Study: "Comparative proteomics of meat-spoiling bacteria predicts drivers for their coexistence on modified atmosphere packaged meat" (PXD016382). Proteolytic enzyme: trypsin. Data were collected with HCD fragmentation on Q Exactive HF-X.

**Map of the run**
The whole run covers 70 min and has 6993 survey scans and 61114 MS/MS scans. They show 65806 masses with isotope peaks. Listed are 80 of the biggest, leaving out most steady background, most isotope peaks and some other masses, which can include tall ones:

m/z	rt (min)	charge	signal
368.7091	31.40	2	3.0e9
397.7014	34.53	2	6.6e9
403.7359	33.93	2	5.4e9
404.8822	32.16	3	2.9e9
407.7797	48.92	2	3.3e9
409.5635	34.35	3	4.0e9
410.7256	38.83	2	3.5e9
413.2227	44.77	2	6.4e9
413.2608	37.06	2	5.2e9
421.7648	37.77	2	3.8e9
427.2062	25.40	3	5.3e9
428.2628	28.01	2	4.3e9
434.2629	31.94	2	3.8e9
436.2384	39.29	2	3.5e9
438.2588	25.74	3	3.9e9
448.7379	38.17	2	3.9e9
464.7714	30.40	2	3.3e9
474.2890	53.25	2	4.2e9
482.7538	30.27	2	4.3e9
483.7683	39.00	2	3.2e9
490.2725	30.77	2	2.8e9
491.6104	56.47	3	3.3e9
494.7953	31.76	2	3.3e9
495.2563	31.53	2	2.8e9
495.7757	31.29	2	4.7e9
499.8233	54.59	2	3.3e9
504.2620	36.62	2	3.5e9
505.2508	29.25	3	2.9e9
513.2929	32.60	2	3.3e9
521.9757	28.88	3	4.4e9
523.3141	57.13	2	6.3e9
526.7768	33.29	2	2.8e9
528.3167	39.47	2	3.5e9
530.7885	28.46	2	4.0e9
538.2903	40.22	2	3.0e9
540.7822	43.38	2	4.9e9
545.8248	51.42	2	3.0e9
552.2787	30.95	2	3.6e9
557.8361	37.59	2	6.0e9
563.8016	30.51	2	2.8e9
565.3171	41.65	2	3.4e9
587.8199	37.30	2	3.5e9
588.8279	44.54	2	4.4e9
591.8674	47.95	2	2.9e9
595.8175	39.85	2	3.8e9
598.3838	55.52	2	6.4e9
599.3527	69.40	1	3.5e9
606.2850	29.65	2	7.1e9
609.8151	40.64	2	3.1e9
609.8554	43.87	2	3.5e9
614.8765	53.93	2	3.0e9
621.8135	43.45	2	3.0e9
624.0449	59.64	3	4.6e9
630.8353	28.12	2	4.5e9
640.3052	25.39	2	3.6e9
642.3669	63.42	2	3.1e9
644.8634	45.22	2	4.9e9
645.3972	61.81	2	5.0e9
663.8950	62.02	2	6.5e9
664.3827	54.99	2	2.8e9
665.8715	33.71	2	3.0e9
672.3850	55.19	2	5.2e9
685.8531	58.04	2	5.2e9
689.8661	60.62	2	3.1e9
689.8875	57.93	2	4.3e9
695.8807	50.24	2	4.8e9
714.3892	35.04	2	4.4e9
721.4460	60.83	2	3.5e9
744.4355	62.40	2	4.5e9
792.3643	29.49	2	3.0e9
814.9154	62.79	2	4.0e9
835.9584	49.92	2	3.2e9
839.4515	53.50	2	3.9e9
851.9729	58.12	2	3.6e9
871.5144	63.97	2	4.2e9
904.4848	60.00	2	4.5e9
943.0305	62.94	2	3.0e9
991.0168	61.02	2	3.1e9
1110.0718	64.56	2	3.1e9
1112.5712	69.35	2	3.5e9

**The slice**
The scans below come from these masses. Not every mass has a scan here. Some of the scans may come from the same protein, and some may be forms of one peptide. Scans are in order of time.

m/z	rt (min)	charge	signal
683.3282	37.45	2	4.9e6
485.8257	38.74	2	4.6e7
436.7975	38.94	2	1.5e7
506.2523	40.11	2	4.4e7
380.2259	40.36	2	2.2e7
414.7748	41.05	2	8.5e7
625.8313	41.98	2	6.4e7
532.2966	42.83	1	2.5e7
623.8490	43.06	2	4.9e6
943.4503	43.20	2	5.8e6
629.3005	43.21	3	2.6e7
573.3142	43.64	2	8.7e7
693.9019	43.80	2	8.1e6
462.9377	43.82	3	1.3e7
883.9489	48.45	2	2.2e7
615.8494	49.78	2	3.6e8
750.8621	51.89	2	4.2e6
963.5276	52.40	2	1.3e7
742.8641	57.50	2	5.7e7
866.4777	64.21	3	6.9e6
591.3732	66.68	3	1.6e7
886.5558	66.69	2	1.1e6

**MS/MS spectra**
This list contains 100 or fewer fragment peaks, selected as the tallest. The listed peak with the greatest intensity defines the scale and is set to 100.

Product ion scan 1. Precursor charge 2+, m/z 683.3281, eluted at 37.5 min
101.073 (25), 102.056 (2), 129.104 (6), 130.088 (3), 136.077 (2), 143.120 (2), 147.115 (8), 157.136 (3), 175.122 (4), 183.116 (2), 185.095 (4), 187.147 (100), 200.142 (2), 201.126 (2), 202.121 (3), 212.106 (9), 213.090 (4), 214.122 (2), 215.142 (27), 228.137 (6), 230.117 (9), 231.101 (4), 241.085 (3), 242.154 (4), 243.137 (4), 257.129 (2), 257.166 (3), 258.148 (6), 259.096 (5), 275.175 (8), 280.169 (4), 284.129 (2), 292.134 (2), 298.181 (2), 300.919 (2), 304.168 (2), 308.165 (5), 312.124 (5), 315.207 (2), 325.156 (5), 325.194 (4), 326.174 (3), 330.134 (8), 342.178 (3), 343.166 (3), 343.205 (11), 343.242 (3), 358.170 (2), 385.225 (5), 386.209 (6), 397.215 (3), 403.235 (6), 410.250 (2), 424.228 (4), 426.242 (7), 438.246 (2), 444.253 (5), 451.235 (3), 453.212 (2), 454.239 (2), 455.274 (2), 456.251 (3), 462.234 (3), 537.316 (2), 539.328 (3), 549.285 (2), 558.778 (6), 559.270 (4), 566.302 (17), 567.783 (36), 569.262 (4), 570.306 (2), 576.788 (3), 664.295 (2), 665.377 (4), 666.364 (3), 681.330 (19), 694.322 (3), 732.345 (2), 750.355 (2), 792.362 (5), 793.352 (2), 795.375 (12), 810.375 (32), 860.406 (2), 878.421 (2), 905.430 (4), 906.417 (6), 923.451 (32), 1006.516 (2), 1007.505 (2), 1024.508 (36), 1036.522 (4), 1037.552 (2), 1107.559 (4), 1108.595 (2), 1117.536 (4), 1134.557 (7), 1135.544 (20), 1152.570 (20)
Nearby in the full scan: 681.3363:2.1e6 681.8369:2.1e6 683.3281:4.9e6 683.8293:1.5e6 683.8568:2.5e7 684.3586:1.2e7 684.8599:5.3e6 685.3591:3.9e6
Peptide candidates:
- EEAIQTQDFER	0.90
Protein: ATP-dependent Clp protease ATP-binding subunit ClpC (CKN69_07435, A0A2R7ZQK6)
Peak assignments: 101.073 [immonium Q] | 102.056 [a1] | 175.122 [y1] | 231.101 [a2] | 241.085 [b2-H2O] | 259.096 [b2] | 304.168 [y2] | 312.124 [b3-H2O] | 330.134 [b3] | 451.235 [y3] | 453.212 [y7-H2O^2] | 694.322 [y5] | 795.375 [y6] | 905.430 [y7-H2O] | 906.417 [y7-NH3] | 1036.522 [y8] | 1107.559 [y9]
Further peaks fit a co-eluting peptide: TIQTLEDYQQK/2 at m/z 683.86, with 147.115 [y1] | 215.142 [b2] | 275.175 [y2] | 343.205 [b3] | 403.235 [y3] | 444.253 [b4] | 566.302 [y4] | 681.330 [y5] | 810.375 [y6] | 1024.508 [y8] | 1152.570 [y9]

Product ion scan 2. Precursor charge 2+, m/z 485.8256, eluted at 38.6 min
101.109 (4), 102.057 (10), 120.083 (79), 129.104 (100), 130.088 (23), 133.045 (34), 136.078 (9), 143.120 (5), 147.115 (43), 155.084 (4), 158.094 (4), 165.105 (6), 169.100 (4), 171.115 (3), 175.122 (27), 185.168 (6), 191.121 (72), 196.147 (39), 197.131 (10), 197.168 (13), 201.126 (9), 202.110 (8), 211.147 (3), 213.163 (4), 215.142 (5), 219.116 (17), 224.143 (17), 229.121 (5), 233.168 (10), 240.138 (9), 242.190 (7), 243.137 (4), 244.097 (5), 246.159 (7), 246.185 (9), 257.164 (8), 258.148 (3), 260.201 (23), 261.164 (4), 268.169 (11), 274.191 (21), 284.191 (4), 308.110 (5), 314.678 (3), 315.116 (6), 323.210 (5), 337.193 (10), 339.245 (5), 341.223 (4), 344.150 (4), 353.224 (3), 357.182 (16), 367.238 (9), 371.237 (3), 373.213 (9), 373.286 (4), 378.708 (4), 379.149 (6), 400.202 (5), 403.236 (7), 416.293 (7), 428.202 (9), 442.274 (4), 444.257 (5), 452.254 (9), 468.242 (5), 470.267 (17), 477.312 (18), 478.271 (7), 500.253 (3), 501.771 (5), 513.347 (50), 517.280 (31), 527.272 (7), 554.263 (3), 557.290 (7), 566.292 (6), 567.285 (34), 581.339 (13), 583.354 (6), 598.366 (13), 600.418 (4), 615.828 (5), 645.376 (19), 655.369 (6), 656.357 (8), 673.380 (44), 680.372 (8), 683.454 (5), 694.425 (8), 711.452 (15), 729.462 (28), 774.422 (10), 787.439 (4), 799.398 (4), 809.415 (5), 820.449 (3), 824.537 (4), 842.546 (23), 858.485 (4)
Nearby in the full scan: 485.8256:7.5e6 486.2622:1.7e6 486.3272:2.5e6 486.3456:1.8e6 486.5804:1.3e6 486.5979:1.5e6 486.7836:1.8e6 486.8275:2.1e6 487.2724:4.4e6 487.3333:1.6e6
Peptide candidates:
- KIENLIIK	0.99
Protein: ATP-dependent Clp protease ATP-binding subunit ClpC (CKN69_07435, A0A2R7ZQK6)
Peak assignments: 101.109 [a1] | 102.057 [immonium E] | 129.104 [y1-H2O] | 130.088 [y1-NH3] | 147.115 [y1] | 242.190 [b2] | 260.201 [y2] | 353.224 [b3-H2O] | 371.237 [b3] | 373.286 [y3] | 477.312 [precursor-NH3^2] | 581.339 [b5-NH3] | 598.366 [b5] | 600.418 [y5] | 683.454 [a6] | 694.425 [b6-NH3] | 711.452 [b6] | 729.462 [y6] | 824.537 [b7] | 842.546 [y7]

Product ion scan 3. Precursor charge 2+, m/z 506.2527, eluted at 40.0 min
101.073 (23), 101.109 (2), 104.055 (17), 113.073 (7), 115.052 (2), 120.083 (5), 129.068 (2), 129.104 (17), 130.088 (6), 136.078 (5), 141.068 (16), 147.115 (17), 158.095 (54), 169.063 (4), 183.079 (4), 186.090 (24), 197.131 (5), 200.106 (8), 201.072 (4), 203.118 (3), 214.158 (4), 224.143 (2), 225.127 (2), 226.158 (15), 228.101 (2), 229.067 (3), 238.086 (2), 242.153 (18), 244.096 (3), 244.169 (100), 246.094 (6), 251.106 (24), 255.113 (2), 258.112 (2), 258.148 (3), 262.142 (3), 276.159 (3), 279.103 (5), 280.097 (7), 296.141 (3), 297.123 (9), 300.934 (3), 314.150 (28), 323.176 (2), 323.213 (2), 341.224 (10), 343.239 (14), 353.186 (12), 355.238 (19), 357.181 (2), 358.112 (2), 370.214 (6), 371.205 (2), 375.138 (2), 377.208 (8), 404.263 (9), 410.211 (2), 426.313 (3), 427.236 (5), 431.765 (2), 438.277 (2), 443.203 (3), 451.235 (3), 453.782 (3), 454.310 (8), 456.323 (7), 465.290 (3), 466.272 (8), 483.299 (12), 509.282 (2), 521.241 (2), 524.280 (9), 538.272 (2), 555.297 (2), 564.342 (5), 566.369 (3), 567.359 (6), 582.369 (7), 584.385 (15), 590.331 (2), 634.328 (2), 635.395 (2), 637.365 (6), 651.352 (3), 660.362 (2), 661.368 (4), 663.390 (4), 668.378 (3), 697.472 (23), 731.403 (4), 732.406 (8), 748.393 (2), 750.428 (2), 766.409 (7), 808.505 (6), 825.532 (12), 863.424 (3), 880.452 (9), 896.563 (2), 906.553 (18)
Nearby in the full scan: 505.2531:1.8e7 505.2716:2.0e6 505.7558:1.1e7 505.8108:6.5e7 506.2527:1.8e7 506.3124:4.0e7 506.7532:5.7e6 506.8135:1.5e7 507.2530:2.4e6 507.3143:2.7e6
Peptide candidates:
- MNELFTEK	0.90
Protein: ATP-dependent Clp protease ATP-binding subunit ClpC (CKN69_07435, A0A2R7ZQK6)
Peak assignments: 101.109 [immonium K] | 104.055 [immonium M] | 120.083 [immonium F] | 129.104 [y1-H2O] | 130.088 [y1-NH3] | 147.115 [y1] | 229.067 [b2-NH3] | 246.094 [b2] | 258.148 [y2-H2O] | 276.159 [y2] | 358.112 [b3-NH3] | 375.138 [b3] | 377.208 [y3] | 524.280 [y4] | 637.365 [y5] | 748.393 [y6-H2O] | 766.409 [y6] | 863.424 [y7-NH3] | 880.452 [y7]
Further peaks fit a co-eluting peptide: NAQIQLVPK/2 at m/z 505.81, with 186.090 [b2] | 244.169 [y2] | 314.150 [b3] | 343.239 [y3] | 427.236 [b4] | 456.323 [y4] | 555.297 [b5] | 584.385 [y5] | 668.378 [b6] | 697.472 [y6] | 825.532 [y7] | 896.563 [y8]

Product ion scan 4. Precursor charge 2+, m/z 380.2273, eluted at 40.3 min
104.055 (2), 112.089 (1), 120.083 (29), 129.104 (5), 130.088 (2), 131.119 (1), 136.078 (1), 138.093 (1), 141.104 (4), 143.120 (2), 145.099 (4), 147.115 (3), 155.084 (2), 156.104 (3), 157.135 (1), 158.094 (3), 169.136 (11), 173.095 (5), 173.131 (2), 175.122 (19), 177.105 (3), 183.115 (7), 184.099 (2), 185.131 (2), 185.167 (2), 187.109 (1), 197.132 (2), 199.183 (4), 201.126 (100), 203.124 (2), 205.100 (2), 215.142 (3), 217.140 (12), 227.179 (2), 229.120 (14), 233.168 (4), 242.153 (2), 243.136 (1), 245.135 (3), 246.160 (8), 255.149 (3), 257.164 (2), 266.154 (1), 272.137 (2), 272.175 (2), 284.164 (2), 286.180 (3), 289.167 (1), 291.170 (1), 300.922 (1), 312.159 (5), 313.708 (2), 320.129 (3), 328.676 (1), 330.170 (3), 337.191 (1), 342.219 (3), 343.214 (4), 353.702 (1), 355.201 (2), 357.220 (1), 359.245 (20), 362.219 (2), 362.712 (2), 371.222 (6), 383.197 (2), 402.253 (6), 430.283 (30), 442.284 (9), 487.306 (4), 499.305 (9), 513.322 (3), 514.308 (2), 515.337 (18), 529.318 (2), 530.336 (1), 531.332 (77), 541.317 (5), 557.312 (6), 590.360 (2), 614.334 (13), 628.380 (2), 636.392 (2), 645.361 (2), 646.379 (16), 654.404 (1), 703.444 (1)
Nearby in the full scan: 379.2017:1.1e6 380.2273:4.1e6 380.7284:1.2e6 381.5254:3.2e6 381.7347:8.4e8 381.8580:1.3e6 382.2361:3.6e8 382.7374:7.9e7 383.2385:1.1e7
Peptide candidates:
- DLTALAR	0.98
Protein: ATP-dependent Clp protease ATP-binding subunit ClpC (CKN69_07435, A0A2R7ZQK6)
Peak assignments: 112.089 [immonium R-NH3] | 145.099 [int TA-CO] | 155.084 [int TA-H2O] | 157.135 [int AL-CO] | 158.094 [y1-NH3] | 173.095 [int TA] | 175.122 [y1] | 185.131 [int AL] | 197.132 [int LT-H2O] | 201.126 [a2] | 215.142 [int LT] | 229.120 [b2] | 246.160 [y2] | 257.164 [y5-H2O^2] | 286.180 [int LTA] | 312.159 [b3-H2O] | 313.708 [y6-H2O^2] | 330.170 [b3] | 342.219 [y3-NH3] | 357.220 [int TALA] | 359.245 [y3] | 371.222 [precursor-H2O^2] | 383.197 [b4-H2O] | 430.283 [y4] | 513.322 [y5-H2O] | 514.308 [y5-NH3] | 531.332 [y5]

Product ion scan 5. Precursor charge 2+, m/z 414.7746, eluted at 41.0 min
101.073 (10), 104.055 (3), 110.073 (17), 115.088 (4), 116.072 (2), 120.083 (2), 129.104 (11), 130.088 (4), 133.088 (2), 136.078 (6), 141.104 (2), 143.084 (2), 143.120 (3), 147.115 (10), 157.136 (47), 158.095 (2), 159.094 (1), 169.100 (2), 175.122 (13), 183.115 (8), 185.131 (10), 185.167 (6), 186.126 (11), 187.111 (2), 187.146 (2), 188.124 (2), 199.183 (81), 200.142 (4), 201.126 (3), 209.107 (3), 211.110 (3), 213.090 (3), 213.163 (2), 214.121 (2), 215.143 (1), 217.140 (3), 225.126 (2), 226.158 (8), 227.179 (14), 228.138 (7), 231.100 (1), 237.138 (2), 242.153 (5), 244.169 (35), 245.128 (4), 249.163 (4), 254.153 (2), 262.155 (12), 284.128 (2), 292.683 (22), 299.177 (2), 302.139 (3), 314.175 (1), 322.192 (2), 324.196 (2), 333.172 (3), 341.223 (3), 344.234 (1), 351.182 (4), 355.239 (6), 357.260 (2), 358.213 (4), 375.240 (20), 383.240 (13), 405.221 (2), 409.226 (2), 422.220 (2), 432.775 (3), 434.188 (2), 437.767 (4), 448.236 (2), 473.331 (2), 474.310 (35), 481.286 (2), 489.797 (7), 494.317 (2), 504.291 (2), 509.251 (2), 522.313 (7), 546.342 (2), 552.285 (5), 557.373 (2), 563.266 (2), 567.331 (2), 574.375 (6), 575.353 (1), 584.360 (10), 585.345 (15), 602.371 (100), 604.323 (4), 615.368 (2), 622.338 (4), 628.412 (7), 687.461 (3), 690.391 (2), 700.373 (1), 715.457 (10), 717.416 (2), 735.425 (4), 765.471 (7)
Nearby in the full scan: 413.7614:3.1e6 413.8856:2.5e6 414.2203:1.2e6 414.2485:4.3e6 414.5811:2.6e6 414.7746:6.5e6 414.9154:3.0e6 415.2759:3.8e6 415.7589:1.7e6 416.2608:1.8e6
Peptide candidates:
- LIQVLSR	0.99
Protein: ATP-dependent Clp protease ATP-binding subunit ClpC (CKN69_07435, A0A2R7ZQK6)
Peak assignments: 101.073 [immonium Q] | 158.095 [y1-NH3] | 175.122 [y1] | 183.115 [int LS-H2O] | 185.167 [int VL-CO] | 199.183 [a2] | 200.142 [int QV-CO] | 201.126 [int LS] | 213.163 [int VL] | 227.179 [b2] | 228.138 [int QV] | 242.153 [int IQ] | 245.128 [y2-NH3] | 262.155 [y2] | 292.683 [y5-H2O^2] | 341.223 [int IQV] | 355.239 [b3] | 358.213 [y3-NH3] | 375.240 [y3] | 474.310 [y4] | 584.360 [y5-H2O] | 585.345 [y5-NH3] | 602.371 [y5] | 715.457 [y6]

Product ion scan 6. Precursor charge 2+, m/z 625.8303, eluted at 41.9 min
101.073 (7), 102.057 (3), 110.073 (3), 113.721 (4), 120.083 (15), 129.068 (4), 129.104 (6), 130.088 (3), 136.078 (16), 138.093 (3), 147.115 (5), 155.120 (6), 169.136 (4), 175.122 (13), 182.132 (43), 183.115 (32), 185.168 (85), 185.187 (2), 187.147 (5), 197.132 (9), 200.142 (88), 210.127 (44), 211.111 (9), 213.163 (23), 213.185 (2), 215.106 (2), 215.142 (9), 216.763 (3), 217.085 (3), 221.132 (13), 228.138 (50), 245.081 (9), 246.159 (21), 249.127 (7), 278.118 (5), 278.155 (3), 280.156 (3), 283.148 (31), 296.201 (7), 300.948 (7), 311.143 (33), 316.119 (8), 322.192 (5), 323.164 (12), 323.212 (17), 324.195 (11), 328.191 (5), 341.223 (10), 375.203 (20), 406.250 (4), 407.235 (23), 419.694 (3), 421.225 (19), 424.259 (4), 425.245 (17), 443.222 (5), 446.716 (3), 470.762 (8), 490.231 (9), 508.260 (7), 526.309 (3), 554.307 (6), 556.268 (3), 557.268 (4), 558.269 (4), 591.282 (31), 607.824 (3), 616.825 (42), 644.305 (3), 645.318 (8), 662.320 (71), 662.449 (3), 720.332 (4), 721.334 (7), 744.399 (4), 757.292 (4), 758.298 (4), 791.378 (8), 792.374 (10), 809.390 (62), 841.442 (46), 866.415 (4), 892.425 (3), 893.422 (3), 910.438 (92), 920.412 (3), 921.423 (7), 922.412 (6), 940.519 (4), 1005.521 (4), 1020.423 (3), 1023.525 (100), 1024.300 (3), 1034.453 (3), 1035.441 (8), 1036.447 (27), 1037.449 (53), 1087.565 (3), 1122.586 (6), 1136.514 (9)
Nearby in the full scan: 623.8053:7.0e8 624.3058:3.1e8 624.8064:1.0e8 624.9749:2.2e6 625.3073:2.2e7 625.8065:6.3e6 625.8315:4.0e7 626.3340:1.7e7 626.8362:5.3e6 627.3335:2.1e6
Peptide candidates:
- QVITFATDEAR	0.99
Protein: ATP-dependent Clp protease ATP-binding subunit ClpC (CKN69_07435, A0A2R7ZQK6)
Peak assignments: 101.073 [a1] | 102.057 [immonium E] | 120.083 [immonium F] | 175.122 [y1] | 185.168 [int VI-CO] | 187.147 [int IT-CO] | 197.132 [int IT-H2O] | 200.142 [a2] | 210.127 [b2-H2O] | 211.111 [b2-NH3] | 213.163 [int VI] | 215.142 [int IT] | 217.085 [int TD] | 221.132 [int TF-CO] | 228.138 [b2] | 245.081 [int DE] | 246.159 [y2] | 249.127 [int TF] | 316.119 [int DEA] | 323.212 [b3-H2O] | 324.195 [b3-NH3] | 341.223 [b3] | 375.203 [y3] | 424.259 [b4-H2O] | 425.245 [b4-NH3] | 446.716 [y8-H2O^2] | 490.231 [y4] | 591.282 [y5] | 616.825 [precursor-H2O^2] | 644.305 [y6-H2O] | 662.320 [y6] | 744.399 [b7-NH3] | 791.378 [y7-H2O] | 809.390 [y7] | 892.425 [y8-H2O] | 893.422 [y8-H2O isotope] | 910.438 [y8] | 1023.525 [y9] | 1122.586 [y10]

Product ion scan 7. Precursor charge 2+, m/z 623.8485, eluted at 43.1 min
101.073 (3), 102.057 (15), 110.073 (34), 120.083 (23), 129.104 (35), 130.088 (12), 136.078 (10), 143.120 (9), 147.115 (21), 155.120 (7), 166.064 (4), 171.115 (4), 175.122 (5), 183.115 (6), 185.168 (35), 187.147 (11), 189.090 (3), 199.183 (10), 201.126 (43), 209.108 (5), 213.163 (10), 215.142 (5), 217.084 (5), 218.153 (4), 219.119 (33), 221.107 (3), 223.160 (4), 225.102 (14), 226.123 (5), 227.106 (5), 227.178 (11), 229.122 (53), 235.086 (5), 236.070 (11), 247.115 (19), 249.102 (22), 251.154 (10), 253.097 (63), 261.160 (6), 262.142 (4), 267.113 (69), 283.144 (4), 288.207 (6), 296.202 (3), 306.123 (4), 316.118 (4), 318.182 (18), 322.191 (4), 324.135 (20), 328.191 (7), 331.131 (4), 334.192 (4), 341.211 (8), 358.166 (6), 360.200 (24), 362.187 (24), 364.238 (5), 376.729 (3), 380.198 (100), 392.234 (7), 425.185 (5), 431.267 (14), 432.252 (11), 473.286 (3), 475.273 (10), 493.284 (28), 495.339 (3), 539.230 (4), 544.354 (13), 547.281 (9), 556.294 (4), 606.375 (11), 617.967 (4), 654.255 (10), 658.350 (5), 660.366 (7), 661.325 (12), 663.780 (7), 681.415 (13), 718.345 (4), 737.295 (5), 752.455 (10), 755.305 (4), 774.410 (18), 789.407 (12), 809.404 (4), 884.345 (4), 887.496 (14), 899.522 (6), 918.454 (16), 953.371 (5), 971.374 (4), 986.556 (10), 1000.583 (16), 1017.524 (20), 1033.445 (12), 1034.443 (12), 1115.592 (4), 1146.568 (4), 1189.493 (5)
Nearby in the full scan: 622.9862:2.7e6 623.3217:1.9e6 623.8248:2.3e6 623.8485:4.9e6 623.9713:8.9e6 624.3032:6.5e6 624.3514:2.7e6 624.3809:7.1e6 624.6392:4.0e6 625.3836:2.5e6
Peptide candidates:
- M(+15.99)VLILAQDEAK	0.99
Protein: ATP-dependent Clp protease ATP-binding subunit ClpC (CKN69_07435, A0A2R7ZQK6)
Peak assignments: 101.073 [immonium Q] | 102.057 [immonium E] | 129.104 [y1-H2O] | 130.088 [y1-NH3] | 147.115 [y1] | 183.115 [b2-CH4SO] | 201.126 [y2-NH3] | 218.153 [y2] | 219.119 [a2] | 247.115 [b2] | 296.202 [b3-CH4SO] | 360.200 [b3] | 473.286 [b4] | 661.325 [y6] | 774.410 [y7] | 887.496 [y8] | 1000.583 [y9]
Further peaks fit a co-eluting peptide: DHATNDTESFAHLIGNK/3 at m/z 623.97, with 253.097 [b2] | 261.160 [y2] | 318.182 [y3] | 324.135 [b3] | 425.185 [b4] | 431.267 [y4] | 539.230 [b5] | 544.354 [y5] | 654.255 [b6] | 681.415 [y6] | 752.455 [y7] | 755.305 [b7] | 884.345 [b8] | 899.522 [y8] | 986.556 [y9] | 1189.493 [b11]

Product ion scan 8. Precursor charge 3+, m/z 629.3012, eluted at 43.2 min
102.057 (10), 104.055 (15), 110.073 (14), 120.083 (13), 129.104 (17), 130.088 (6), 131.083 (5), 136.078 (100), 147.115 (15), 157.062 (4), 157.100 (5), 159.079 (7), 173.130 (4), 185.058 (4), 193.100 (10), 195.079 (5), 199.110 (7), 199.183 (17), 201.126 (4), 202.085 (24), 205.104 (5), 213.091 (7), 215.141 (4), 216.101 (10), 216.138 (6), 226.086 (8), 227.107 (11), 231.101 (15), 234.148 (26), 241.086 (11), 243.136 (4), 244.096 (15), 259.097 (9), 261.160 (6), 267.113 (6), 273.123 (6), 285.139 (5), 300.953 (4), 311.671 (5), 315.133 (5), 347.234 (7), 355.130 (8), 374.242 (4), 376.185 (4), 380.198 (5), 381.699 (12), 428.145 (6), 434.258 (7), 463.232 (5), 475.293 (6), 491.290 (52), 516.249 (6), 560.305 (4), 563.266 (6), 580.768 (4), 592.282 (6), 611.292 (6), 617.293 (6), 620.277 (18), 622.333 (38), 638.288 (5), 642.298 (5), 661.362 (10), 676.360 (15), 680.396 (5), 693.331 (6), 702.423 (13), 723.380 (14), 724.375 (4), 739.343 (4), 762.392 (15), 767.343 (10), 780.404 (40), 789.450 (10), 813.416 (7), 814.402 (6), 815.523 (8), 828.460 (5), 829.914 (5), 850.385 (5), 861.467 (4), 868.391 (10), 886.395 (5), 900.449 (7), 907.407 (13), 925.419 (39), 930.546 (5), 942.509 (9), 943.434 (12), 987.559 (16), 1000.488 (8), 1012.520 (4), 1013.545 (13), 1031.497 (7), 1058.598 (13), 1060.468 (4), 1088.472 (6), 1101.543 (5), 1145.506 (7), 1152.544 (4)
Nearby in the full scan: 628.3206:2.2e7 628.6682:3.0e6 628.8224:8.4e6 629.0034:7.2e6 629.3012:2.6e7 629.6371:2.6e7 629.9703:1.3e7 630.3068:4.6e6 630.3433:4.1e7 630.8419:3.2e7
Peptide candidates:
- EEIEHFTGYGTMGSISK	0.99
Protein: ATP-dependent Clp protease ATP-binding subunit ClpC (CKN69_07435, A0A2R7ZQK6)
Peak assignments: 102.057 [a1] | 104.055 [immonium M] | 110.073 [immonium H] | 120.083 [immonium F] | 129.104 [y1-H2O] | 130.088 [y1-NH3] | 131.083 [int TG-CO] | 136.078 [immonium Y] | 147.115 [y1] | 159.079 [int TG] | 173.130 [int SI-CO] | 201.126 [int SI] | 215.141 [int EI-CO] | 216.138 [y2-H2O] | 231.101 [a2] | 234.148 [y2] | 241.086 [b2-H2O] | 243.136 [int EI] | 259.097 [b2] | 267.113 [int EH] | 285.139 [int HF] | 311.671 [y6^2] | 347.234 [y3] | 380.198 [int IEH] | 381.699 [y8-H2O^2] | 463.232 [y9-H2O^2] | 491.290 [y5] | 620.277 [b5-H2O] | 622.333 [y6] | 638.288 [b5] | 723.380 [y7] | 762.392 [y8-H2O] | 767.343 [b6-H2O] | 780.404 [y8] | 814.402 [y15^2] | 868.391 [b7-H2O] | 925.419 [b8-H2O] | 943.434 [b8] | 1000.488 [y10] | 1101.543 [y11] | 1145.506 [b10-H2O]

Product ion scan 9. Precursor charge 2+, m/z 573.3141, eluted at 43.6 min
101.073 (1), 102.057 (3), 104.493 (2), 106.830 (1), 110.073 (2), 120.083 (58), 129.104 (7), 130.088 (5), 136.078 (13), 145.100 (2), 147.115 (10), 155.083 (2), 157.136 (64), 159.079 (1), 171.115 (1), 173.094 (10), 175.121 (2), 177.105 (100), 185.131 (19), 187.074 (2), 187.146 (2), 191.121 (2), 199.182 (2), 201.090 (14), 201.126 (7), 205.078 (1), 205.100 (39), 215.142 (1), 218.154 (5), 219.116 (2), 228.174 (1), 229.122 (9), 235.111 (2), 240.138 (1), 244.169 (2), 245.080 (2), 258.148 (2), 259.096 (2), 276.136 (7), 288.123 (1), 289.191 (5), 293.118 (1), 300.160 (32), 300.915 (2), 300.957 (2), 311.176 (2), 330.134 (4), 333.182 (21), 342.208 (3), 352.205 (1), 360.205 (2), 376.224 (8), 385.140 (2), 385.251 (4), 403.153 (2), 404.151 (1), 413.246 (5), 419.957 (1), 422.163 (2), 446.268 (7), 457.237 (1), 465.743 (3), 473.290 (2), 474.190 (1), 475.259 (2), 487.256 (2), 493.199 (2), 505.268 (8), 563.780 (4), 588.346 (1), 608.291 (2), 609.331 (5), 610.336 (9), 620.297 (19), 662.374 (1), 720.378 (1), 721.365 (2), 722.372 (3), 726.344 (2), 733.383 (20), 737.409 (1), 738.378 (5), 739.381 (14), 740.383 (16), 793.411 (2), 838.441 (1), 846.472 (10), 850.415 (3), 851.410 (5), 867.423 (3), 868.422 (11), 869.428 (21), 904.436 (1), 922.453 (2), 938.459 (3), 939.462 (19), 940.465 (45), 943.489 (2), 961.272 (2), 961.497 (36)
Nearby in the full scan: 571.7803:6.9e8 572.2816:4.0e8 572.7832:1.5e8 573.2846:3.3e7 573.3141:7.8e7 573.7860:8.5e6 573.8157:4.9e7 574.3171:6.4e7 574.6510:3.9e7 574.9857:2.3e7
Peptide candidates:
- AIDLIDESAAK	0.99
Protein: ATP-dependent Clp protease ATP-binding subunit ClpC (CKN69_07435, A0A2R7ZQK6)
Peak assignments: 102.057 [immonium E] | 129.104 [y1-H2O] | 130.088 [y1-NH3] | 147.115 [y1] | 157.136 [a2] | 185.131 [b2] | 201.126 [y2-NH3] | 218.154 [y2] | 288.123 [int ESA] | 289.191 [y3] | 300.160 [b3] | 342.208 [int IDL] | 376.224 [y4] | 385.251 [a4] | 403.153 [int DESA] | 413.246 [b4] | 457.237 [int DLID] | 487.256 [y5-H2O] | 505.268 [y5] | 620.297 [y6] | 733.383 [y7] | 846.472 [y8] | 943.489 [y9-H2O] | 961.497 [y9]
Further peaks fit a co-eluting peptide: GFAEEYLGEK/2 at m/z 571.78, with 205.100 [b2] | 276.136 [b3] | 333.182 [y3] | 446.268 [y4] | 609.331 [y5] | 738.378 [y6] | 867.423 [y7] | 938.459 [y8]

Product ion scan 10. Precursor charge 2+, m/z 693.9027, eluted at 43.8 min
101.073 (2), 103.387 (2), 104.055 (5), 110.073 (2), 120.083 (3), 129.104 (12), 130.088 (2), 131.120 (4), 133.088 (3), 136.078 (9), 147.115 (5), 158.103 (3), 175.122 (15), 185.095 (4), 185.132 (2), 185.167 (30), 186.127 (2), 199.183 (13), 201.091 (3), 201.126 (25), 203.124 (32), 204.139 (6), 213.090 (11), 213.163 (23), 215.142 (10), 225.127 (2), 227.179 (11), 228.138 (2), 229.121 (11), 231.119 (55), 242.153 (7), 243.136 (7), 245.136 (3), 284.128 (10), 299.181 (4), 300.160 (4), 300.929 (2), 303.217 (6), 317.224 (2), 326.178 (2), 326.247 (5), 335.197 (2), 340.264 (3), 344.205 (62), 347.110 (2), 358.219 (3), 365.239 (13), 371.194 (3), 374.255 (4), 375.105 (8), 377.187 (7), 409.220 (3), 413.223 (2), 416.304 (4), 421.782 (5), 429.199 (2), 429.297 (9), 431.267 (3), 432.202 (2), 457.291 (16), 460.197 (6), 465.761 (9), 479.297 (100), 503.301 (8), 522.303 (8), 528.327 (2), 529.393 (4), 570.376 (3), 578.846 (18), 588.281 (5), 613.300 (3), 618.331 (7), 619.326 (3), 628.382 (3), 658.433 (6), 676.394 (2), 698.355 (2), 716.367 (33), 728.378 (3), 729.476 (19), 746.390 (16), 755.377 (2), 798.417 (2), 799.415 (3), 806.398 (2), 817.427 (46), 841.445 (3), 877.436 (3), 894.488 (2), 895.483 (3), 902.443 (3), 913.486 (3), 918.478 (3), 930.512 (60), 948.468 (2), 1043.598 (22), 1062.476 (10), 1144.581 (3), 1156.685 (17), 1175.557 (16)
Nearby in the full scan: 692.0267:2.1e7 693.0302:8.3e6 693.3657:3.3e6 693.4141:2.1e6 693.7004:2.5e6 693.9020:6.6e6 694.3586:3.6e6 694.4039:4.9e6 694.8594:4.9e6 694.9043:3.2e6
Peptide candidates:
- MVLILAQDEAKR	0.99
Protein: ATP-dependent Clp protease ATP-binding subunit ClpC (CKN69_07435, A0A2R7ZQK6)
Peak assignments: 101.073 [immonium Q] | 104.055 [immonium M] | 175.122 [y1] | 185.132 [int LA] | 185.167 [int VL-CO] | 199.183 [int LI-CO] | 201.091 [int EA] | 203.124 [a2] | 213.163 [int VL] | 227.179 [int LI] | 231.119 [b2] | 303.217 [y2] | 326.247 [int VLI] | 340.264 [int LIL] | 344.205 [b3] | 374.255 [y3] | 409.220 [y7^2] | 429.297 [a4] | 457.291 [b4] | 465.761 [y8^2] | 503.301 [y4] | 522.303 [y9^2] | 570.376 [b5] | 578.846 [y10^2] | 618.331 [y5] | 628.382 [y11^2] | 728.378 [y6-H2O] | 746.390 [y6] | 799.415 [y7-H2O] | 817.427 [y7] | 913.486 [y8-NH3] | 930.512 [y8] | 1043.598 [y9] | 1156.685 [y10]
Further peaks fit a co-eluting peptide: LQELFDVQHEK/2 at m/z 693.37, with 147.115 [y1] | 242.153 [b2] | 413.223 [y3] | 755.377 [y6] | 902.443 [y7] | 1144.581 [y9]

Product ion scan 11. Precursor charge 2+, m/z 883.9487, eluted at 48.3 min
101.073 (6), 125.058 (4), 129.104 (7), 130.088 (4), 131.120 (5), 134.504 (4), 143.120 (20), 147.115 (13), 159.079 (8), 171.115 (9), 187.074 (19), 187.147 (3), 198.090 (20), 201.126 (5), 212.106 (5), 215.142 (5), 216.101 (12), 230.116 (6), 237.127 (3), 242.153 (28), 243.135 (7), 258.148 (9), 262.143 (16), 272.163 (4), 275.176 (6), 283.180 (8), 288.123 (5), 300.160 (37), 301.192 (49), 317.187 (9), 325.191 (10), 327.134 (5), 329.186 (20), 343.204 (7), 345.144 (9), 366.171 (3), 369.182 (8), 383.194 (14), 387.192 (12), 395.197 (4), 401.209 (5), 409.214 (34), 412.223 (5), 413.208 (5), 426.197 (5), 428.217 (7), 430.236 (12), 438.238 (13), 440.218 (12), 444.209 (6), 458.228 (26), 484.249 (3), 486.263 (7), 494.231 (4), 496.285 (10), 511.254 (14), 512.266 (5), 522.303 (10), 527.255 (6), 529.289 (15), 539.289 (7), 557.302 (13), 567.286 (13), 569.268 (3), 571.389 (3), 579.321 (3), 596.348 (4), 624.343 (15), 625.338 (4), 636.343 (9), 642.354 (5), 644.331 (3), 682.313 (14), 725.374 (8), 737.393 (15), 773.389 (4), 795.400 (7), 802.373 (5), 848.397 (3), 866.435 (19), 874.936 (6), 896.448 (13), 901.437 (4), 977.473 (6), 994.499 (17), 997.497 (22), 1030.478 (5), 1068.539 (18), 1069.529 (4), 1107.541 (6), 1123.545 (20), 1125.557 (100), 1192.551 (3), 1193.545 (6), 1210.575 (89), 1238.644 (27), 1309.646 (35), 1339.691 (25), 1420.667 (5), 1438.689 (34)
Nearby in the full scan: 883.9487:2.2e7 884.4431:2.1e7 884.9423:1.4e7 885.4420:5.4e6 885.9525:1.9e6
Peptide candidates:
- GELQTIGATTLDEYQK	0.90
Protein: ATP-dependent Clp protease ATP-binding subunit ClpC (CKN69_07435, A0A2R7ZQK6)
Peak assignments: 101.073 [immonium Q] | 129.104 [y1-H2O] | 130.088 [y1-NH3] | 147.115 [y1] | 159.079 [a2] | 187.074 [b2] | 212.106 [int GAT-H2O] | 230.116 [int GAT] | 242.153 [int IGA] | 258.148 [y2-NH3] | 272.163 [a3] | 275.176 [y2] | 300.160 [b3] | 325.191 [int LQT-H2O] | 343.204 [int LQT] | 428.217 [b4] | 438.238 [y3] | 511.254 [b5-H2O] | 567.286 [y4] | 624.343 [b6-H2O] | 642.354 [b6] | 682.313 [y5] | 725.374 [y13-H2O^2] | 795.400 [y6] | 896.448 [y7] | 997.497 [y8] | 1068.539 [y9] | 1107.541 [y10-H2O] | 1125.557 [y10] | 1238.644 [y11] | 1339.691 [y12]
Further peaks fit a co-eluting peptide: ASGIEVSEQETNIFDK/2 at m/z 883.94, with 216.101 [b3] | 262.143 [y2] | 329.186 [b4] | 409.214 [y3] | 458.228 [b5] | 522.303 [y4] | 557.302 [b6] | 636.343 [y5] | 644.331 [b7] | 737.393 [y6] | 866.435 [y7] | 901.437 [b9] | 994.499 [y8] | 1030.478 [b10] | 1123.545 [y9] | 1210.575 [y10] | 1309.646 [y11] | 1438.689 [y12]

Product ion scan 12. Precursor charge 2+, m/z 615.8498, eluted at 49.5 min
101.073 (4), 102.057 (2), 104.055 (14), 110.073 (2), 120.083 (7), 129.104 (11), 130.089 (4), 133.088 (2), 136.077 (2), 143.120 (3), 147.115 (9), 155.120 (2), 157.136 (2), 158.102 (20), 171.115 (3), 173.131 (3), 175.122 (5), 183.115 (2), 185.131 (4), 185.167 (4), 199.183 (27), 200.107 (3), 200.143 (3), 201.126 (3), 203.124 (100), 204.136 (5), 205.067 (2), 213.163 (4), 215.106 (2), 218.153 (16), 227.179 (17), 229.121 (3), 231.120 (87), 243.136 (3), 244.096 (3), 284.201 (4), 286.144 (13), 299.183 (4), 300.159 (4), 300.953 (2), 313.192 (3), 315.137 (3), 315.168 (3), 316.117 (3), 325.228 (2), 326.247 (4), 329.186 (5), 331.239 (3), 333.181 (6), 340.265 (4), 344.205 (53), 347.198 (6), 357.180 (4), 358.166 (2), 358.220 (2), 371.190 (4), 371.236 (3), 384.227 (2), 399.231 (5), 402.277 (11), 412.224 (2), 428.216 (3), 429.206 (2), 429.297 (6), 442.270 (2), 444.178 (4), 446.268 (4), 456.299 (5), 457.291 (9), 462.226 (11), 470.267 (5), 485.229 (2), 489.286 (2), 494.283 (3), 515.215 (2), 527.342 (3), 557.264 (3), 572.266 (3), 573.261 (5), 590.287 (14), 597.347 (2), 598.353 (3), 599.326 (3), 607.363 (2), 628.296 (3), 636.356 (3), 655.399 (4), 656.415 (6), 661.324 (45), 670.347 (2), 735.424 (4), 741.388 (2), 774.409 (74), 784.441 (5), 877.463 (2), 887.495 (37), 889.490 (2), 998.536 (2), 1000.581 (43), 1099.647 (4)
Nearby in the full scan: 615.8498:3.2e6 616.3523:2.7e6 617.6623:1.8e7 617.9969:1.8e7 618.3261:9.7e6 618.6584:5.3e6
Against scan 7, this peptide measures about 16.00 Da lighter. Shared peaks include that scan's y1, y2, y6, y7, y8 and y9. Moved by the same mass: scan 7's b2 to 231.120, b3 to 344.205, b4 to 457.291.
Peptide candidates:
- MVLILAQDEAK	0.99
Protein: ATP-dependent Clp protease ATP-binding subunit ClpC (CKN69_07435, A0A2R7ZQK6)
Peak assignments: 101.073 [immonium Q] | 102.057 [immonium E] | 104.055 [immonium M] | 129.104 [y1-H2O] | 130.089 [y1-NH3] | 147.115 [y1] | 157.136 [int LA-CO] | 185.131 [int LA] | 185.167 [int VL-CO] | 199.183 [int LI-CO] | 200.107 [int AQ] | 200.143 [y2-H2O] | 201.126 [y2-NH3] | 203.124 [a2] | 213.163 [int VL] | 218.153 [y2] | 227.179 [int LI] | 231.120 [b2] | 244.096 [int QD] | 313.192 [int LAQ] | 315.137 [int AQD] | 316.117 [int DEA] | 326.247 [int VLI] | 329.186 [y3-H2O] | 340.265 [int LIL] | 344.205 [b3] | 347.198 [y3] | 429.297 [a4] | 444.178 [int AQDE] | 457.291 [b4] | 462.226 [y4] | 573.261 [y5-NH3] | 590.287 [y5] | 661.324 [y6] | 774.409 [y7] | 887.495 [y8] | 1000.581 [y9] | 1099.647 [y10]

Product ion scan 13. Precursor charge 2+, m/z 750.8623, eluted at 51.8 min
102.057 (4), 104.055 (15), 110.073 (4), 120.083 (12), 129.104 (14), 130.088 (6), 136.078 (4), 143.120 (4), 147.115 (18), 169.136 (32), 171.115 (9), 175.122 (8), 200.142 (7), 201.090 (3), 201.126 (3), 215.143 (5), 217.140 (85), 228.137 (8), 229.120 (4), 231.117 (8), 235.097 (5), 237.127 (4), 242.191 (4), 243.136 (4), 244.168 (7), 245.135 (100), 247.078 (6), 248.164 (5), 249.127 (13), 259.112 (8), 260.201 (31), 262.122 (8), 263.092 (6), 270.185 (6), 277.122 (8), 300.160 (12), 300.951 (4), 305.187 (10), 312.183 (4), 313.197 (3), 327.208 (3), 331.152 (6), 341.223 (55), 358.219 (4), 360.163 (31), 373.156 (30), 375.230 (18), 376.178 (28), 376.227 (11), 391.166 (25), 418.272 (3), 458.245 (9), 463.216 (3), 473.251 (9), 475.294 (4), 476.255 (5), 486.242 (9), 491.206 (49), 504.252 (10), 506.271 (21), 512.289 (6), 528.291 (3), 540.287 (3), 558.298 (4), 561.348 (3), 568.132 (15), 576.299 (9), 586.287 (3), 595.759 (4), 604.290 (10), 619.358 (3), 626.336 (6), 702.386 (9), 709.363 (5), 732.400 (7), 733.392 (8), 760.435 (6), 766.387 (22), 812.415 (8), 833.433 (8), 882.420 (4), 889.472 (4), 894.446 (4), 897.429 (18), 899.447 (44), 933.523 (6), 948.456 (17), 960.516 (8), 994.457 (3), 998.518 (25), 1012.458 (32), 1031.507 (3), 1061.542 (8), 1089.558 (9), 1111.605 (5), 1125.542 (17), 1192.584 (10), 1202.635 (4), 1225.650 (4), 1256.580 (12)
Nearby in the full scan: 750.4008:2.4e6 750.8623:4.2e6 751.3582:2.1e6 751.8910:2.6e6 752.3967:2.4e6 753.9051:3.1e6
Peptide candidates:
- LMMLDMGSM(+15.99)VAGTK	0.99
Protein: ATP-dependent Clp protease ATP-binding subunit ClpC (CKN69_07435, A0A2R7ZQK6)
Peak assignments: 104.055 [immonium M] | 129.104 [y1-H2O] | 130.088 [y1-NH3] | 147.115 [y1] | 217.140 [a2] | 228.137 [int VAG] | 245.135 [b2] | 248.164 [y2] | 305.187 [y3] | 360.163 [int MLD] | 376.178 [b3] | 376.227 [y4] | 475.294 [y5] | 491.206 [int MMLD] | 576.299 [a5] | 586.287 [b5-H2O] | 604.290 [b5] | 702.386 [y8-CH4SO] | 709.363 [y7] | 766.387 [y8] | 833.433 [y9-CH4SO] | 897.429 [y9] | 948.456 [y10-CH4SO] | 1012.458 [y10] | 1061.542 [y11-CH4SO] | 1125.542 [y11] | 1192.584 [y12-CH4SO] | 1256.580 [y12]

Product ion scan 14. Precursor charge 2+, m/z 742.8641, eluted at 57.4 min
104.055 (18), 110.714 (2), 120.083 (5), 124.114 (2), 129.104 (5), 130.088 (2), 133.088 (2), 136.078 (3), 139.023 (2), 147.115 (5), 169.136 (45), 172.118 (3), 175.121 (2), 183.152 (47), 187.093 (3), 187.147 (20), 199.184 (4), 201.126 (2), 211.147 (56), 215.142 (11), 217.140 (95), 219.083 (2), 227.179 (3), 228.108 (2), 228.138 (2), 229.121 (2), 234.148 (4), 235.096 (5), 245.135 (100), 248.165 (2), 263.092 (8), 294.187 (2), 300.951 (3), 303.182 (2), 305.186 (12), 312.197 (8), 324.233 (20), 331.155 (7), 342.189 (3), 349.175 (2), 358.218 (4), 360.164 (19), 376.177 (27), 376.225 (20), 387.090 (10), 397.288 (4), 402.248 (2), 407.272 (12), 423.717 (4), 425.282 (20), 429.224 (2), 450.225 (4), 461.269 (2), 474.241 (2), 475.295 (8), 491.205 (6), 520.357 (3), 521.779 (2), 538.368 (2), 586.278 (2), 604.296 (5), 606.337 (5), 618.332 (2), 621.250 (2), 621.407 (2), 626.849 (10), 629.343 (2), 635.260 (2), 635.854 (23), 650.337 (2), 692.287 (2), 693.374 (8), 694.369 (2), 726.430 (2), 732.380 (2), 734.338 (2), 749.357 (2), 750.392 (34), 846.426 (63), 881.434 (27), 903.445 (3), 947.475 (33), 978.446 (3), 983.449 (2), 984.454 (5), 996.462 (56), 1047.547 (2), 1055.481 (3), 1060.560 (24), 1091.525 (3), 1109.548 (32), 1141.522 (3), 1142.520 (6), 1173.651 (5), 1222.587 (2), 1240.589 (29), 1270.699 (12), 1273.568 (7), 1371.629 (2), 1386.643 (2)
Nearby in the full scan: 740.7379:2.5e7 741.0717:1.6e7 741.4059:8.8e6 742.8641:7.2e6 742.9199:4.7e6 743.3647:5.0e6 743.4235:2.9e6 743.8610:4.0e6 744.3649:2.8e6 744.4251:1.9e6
Against scan 13, this peptide measures about 16.00 Da lighter. Recurring here: that scan's b2, b3, b5, y1, y2, y3, y4 and y5. Moved by the same mass: that scan's y7 to 693.374, y8 to 750.392, y9 to 881.434, y10 to 996.462, y11 to 1109.548.
Peptide candidates:
- LMMLDMGSMVAGTK	0.99
Protein: ATP-dependent Clp protease ATP-binding subunit ClpC (CKN69_07435, A0A2R7ZQK6)
Peak assignments: 104.055 [immonium M] | 129.104 [y1-H2O] | 130.088 [y1-NH3] | 147.115 [y1] | 201.126 [int LD-CO] | 217.140 [a2] | 219.083 [int SM] | 228.138 [int VAG] | 229.121 [int LD] | 235.096 [int MM-CO] | 245.135 [b2] | 248.165 [y2] | 263.092 [int MM] | 305.186 [y3] | 358.218 [y4-H2O] | 360.164 [int MLD] | 376.177 [b3] | 376.225 [y4] | 475.295 [y5] | 491.205 [int MMLD] | 586.278 [b5-H2O] | 604.296 [b5] | 606.337 [y6] | 693.374 [y7] | 732.380 [y8-H2O] | 750.392 [y8] | 881.434 [y9] | 978.446 [y10-H2O] | 996.462 [y10] | 1109.548 [y11] | 1222.587 [y12-H2O] | 1240.589 [y12] | 1371.629 [y13]
Further peaks fit a co-eluting peptide: TLPLLTPMSEVAGR/2 at m/z 742.92, with 175.121 [y1] | 215.142 [b2] | 303.182 [y3] | 312.197 [b3] | 425.282 [b4] | 538.368 [b5] | 618.332 [y6] | 846.426 [y8] | 947.475 [y9] | 1060.560 [y10] | 1173.651 [y11] | 1270.699 [y12]

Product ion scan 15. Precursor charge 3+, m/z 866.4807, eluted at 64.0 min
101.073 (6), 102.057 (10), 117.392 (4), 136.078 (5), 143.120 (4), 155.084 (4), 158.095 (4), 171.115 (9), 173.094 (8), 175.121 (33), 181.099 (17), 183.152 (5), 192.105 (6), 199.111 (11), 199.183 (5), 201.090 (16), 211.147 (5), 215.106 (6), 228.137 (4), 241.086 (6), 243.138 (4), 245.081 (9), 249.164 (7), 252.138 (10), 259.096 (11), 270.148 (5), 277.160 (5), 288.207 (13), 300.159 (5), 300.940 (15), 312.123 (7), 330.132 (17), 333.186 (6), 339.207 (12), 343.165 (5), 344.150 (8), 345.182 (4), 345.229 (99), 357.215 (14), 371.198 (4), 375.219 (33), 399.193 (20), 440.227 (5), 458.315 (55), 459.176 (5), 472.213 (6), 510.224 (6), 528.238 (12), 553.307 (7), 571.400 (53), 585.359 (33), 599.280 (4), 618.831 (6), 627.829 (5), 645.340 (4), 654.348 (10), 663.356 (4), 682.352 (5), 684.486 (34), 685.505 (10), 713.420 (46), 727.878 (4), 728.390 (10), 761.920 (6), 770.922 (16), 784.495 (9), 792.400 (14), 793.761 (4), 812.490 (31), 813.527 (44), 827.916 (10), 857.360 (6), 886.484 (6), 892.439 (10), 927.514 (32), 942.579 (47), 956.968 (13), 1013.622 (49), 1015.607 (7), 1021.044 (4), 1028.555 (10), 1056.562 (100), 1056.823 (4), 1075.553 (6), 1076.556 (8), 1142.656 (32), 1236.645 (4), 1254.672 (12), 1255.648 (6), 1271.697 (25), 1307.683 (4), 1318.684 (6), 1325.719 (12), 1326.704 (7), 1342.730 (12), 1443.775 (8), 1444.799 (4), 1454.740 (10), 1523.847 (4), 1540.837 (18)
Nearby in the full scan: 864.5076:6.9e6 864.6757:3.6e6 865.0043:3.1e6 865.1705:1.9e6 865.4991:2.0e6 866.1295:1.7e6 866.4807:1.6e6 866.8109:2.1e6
Peptide candidates:
- RFAPIQVDEPTAEEAEEILLGLR at M+1	0.90
Protein: ATP-dependent Clp protease ATP-binding subunit ClpC (CKN69_07435, A0A2R7ZQK6)
Peak assignments: 101.073 [immonium Q] | 102.057 [immonium E] | 143.120 [int LG-CO] | 155.084 [int TA-H2O] | 158.095 [y1-NH3] | 171.115 [int LG] | 173.094 [int TA] | 175.121 [y1] | 181.099 [int PT-H2O] | 183.152 [int PI-CO] | 199.111 [int PT] | 201.090 [int AE] | 211.147 [int PI] | 215.106 [int VD] | 228.137 [int QV] | 241.086 [int EE-H2O] | 243.138 [int EI] | 245.081 [int DE] | 252.138 [int PTA-H2O] | 259.096 [int EE] | 270.148 [int PTA] | 288.207 [y2] | 312.123 [int AEE-H2O] | 330.132 [int AEE] | 339.207 [int PIQ] | 343.165 [int QVD] | 344.150 [int VDE] | 345.229 [y3] | 357.215 [b6^2] | 375.219 [b3] | 399.193 [int EPTA] | 458.315 [y4] | 459.176 [int EEAE] | 472.213 [int QVDE] | 528.238 [int PTAEE] | 553.307 [int PIQVD] | 571.400 [y5] | 585.359 [b5] | 599.280 [int PTAEEA] | 618.831 [b11-H2O^2] | 627.829 [b11^2] | 654.348 [b12-H2O^2] | 663.356 [b12^2] | 682.352 [int PIQVDE] | 684.486 [y6] | 713.420 [b6] | 727.878 [b13^2] | 761.920 [y14-H2O^2] | 770.922 [y14^2] | 784.495 [a7] | 792.400 [b14^2] | 812.490 [b7] | 813.527 [y7] | 827.916 [b15^2] | 892.439 [b16^2] | 927.514 [b8] | 942.579 [y8] | 956.968 [b17^2] | 1013.622 [y9] | 1056.562 [b9] | 1142.656 [y10] | 1236.645 [b11-H2O] | 1254.672 [b11] | 1271.697 [y11] | 1307.683 [b12-H2O] | 1325.719 [y12-NH3] | 1342.730 [y12] | 1443.775 [y13] | 1454.740 [b13] | 1540.837 [y14]

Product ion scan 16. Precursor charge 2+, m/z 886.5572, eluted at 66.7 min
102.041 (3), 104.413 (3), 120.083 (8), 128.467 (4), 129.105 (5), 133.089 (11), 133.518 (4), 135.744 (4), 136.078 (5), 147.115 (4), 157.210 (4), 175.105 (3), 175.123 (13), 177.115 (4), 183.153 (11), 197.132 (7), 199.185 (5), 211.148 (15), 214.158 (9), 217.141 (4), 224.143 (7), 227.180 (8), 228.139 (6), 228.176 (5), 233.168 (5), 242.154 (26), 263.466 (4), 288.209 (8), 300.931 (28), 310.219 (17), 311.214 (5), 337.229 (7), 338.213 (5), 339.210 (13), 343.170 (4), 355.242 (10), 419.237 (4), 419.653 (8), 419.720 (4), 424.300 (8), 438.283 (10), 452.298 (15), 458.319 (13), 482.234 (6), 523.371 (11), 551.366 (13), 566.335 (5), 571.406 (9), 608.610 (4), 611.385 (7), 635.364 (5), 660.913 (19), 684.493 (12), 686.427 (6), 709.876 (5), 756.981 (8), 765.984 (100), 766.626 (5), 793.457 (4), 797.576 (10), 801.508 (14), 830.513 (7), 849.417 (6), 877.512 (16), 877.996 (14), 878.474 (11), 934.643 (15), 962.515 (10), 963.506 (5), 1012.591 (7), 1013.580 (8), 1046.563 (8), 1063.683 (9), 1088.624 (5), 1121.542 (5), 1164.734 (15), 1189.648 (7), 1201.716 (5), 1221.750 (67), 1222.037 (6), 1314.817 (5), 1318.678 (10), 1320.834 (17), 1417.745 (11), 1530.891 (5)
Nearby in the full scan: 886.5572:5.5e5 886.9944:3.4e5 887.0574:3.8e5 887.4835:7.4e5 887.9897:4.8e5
Peptide candidates:
- LGAPLVGTEHLLLGLLR	0.99
Protein: ATP-dependent Clp protease ATP-binding subunit ClpC (CKN69_07435, A0A2R7ZQK6)
Peak assignments: 175.123 [y1] | 214.158 [a3] | 224.143 [b3-H2O] | 242.154 [b3] | 288.209 [y2] | 310.219 [int PLV] | 311.214 [a4] | 339.210 [b4] | 424.300 [a5] | 452.298 [b5] | 458.319 [y4] | 523.371 [a6] | 551.366 [b6] | 571.406 [y5] | 611.385 [y11^2] | 660.913 [y12^2] | 684.493 [y6] | 756.981 [y14-H2O^2] | 765.984 [y14^2] | 797.576 [y7] | 801.508 [y15^2] | 934.643 [y8] | 1063.683 [y9] | 1088.624 [b11] | 1164.734 [y10] | 1201.716 [b12] | 1221.750 [y11] | 1314.817 [b13] | 1320.834 [y12]

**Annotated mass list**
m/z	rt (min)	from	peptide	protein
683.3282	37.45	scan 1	EEAIQTQDFER	ATP-dependent Clp protease ATP-binding subunit ClpC (A0A2R7ZQK6)
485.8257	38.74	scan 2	KIENLIIK	ATP-dependent Clp protease ATP-binding subunit ClpC (A0A2R7ZQK6)
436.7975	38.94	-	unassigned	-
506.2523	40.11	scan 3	MNELFTEK	ATP-dependent Clp protease ATP-binding subunit ClpC (A0A2R7ZQK6)
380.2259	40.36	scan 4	DLTALAR	ATP-dependent Clp protease ATP-binding subunit ClpC (A0A2R7ZQK6)
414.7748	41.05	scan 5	LIQVLSR	ATP-dependent Clp protease ATP-binding subunit ClpC (A0A2R7ZQK6)
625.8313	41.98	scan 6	QVITFATDEAR	ATP-dependent Clp protease ATP-binding subunit ClpC (A0A2R7ZQK6)
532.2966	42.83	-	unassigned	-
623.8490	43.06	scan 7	M(+15.99)VLILAQDEAK	ATP-dependent Clp protease ATP-binding subunit ClpC (A0A2R7ZQK6)
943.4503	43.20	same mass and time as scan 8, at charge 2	EEIEHFTGYGTMGSISK	ATP-dependent Clp protease ATP-binding subunit ClpC (A0A2R7ZQK6)
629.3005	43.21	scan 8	EEIEHFTGYGTMGSISK	ATP-dependent Clp protease ATP-binding subunit ClpC (A0A2R7ZQK6)
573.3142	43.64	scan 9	AIDLIDESAAK	ATP-dependent Clp protease ATP-binding subunit ClpC (A0A2R7ZQK6)
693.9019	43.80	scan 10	MVLILAQDEAKR	ATP-dependent Clp protease ATP-binding subunit ClpC (A0A2R7ZQK6)
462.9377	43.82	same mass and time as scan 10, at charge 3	MVLILAQDEAKR	ATP-dependent Clp protease ATP-binding subunit ClpC (A0A2R7ZQK6)
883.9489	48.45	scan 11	GELQTIGATTLDEYQK	ATP-dependent Clp protease ATP-binding subunit ClpC (A0A2R7ZQK6)
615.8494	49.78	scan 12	MVLILAQDEAK	ATP-dependent Clp protease ATP-binding subunit ClpC (A0A2R7ZQK6)
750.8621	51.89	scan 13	LMMLDMGSM(+15.99)VAGTK	ATP-dependent Clp protease ATP-binding subunit ClpC (A0A2R7ZQK6)
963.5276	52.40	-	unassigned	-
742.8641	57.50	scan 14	LMMLDMGSMVAGTK	ATP-dependent Clp protease ATP-binding subunit ClpC (A0A2R7ZQK6)
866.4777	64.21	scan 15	RFAPIQVDEPTAEEAEEILLGLR at M+1	ATP-dependent Clp protease ATP-binding subunit ClpC (A0A2R7ZQK6)
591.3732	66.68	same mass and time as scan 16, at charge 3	LGAPLVGTEHLLLGLLR	ATP-dependent Clp protease ATP-binding subunit ClpC (A0A2R7ZQK6)
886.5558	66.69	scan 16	LGAPLVGTEHLLLGLLR	ATP-dependent Clp protease ATP-binding subunit ClpC (A0A2R7ZQK6)

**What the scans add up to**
- Scans 1, 2, 3, 4, 5, 6, 7, 8, 9, 10, 11, 12, 13, 14, 15 and 16: 14 peptides of ATP-dependent Clp protease ATP-binding subunit ClpC (CKN69_07435, A0A2R7ZQK6). These scans cover residues 1-8, 11-22, 61-77, 89-99, 101-117, 178-184, 201-207, 248-261, 316-331, 342-364, 400-410, 437-447 and 461-468 of its 827 residues.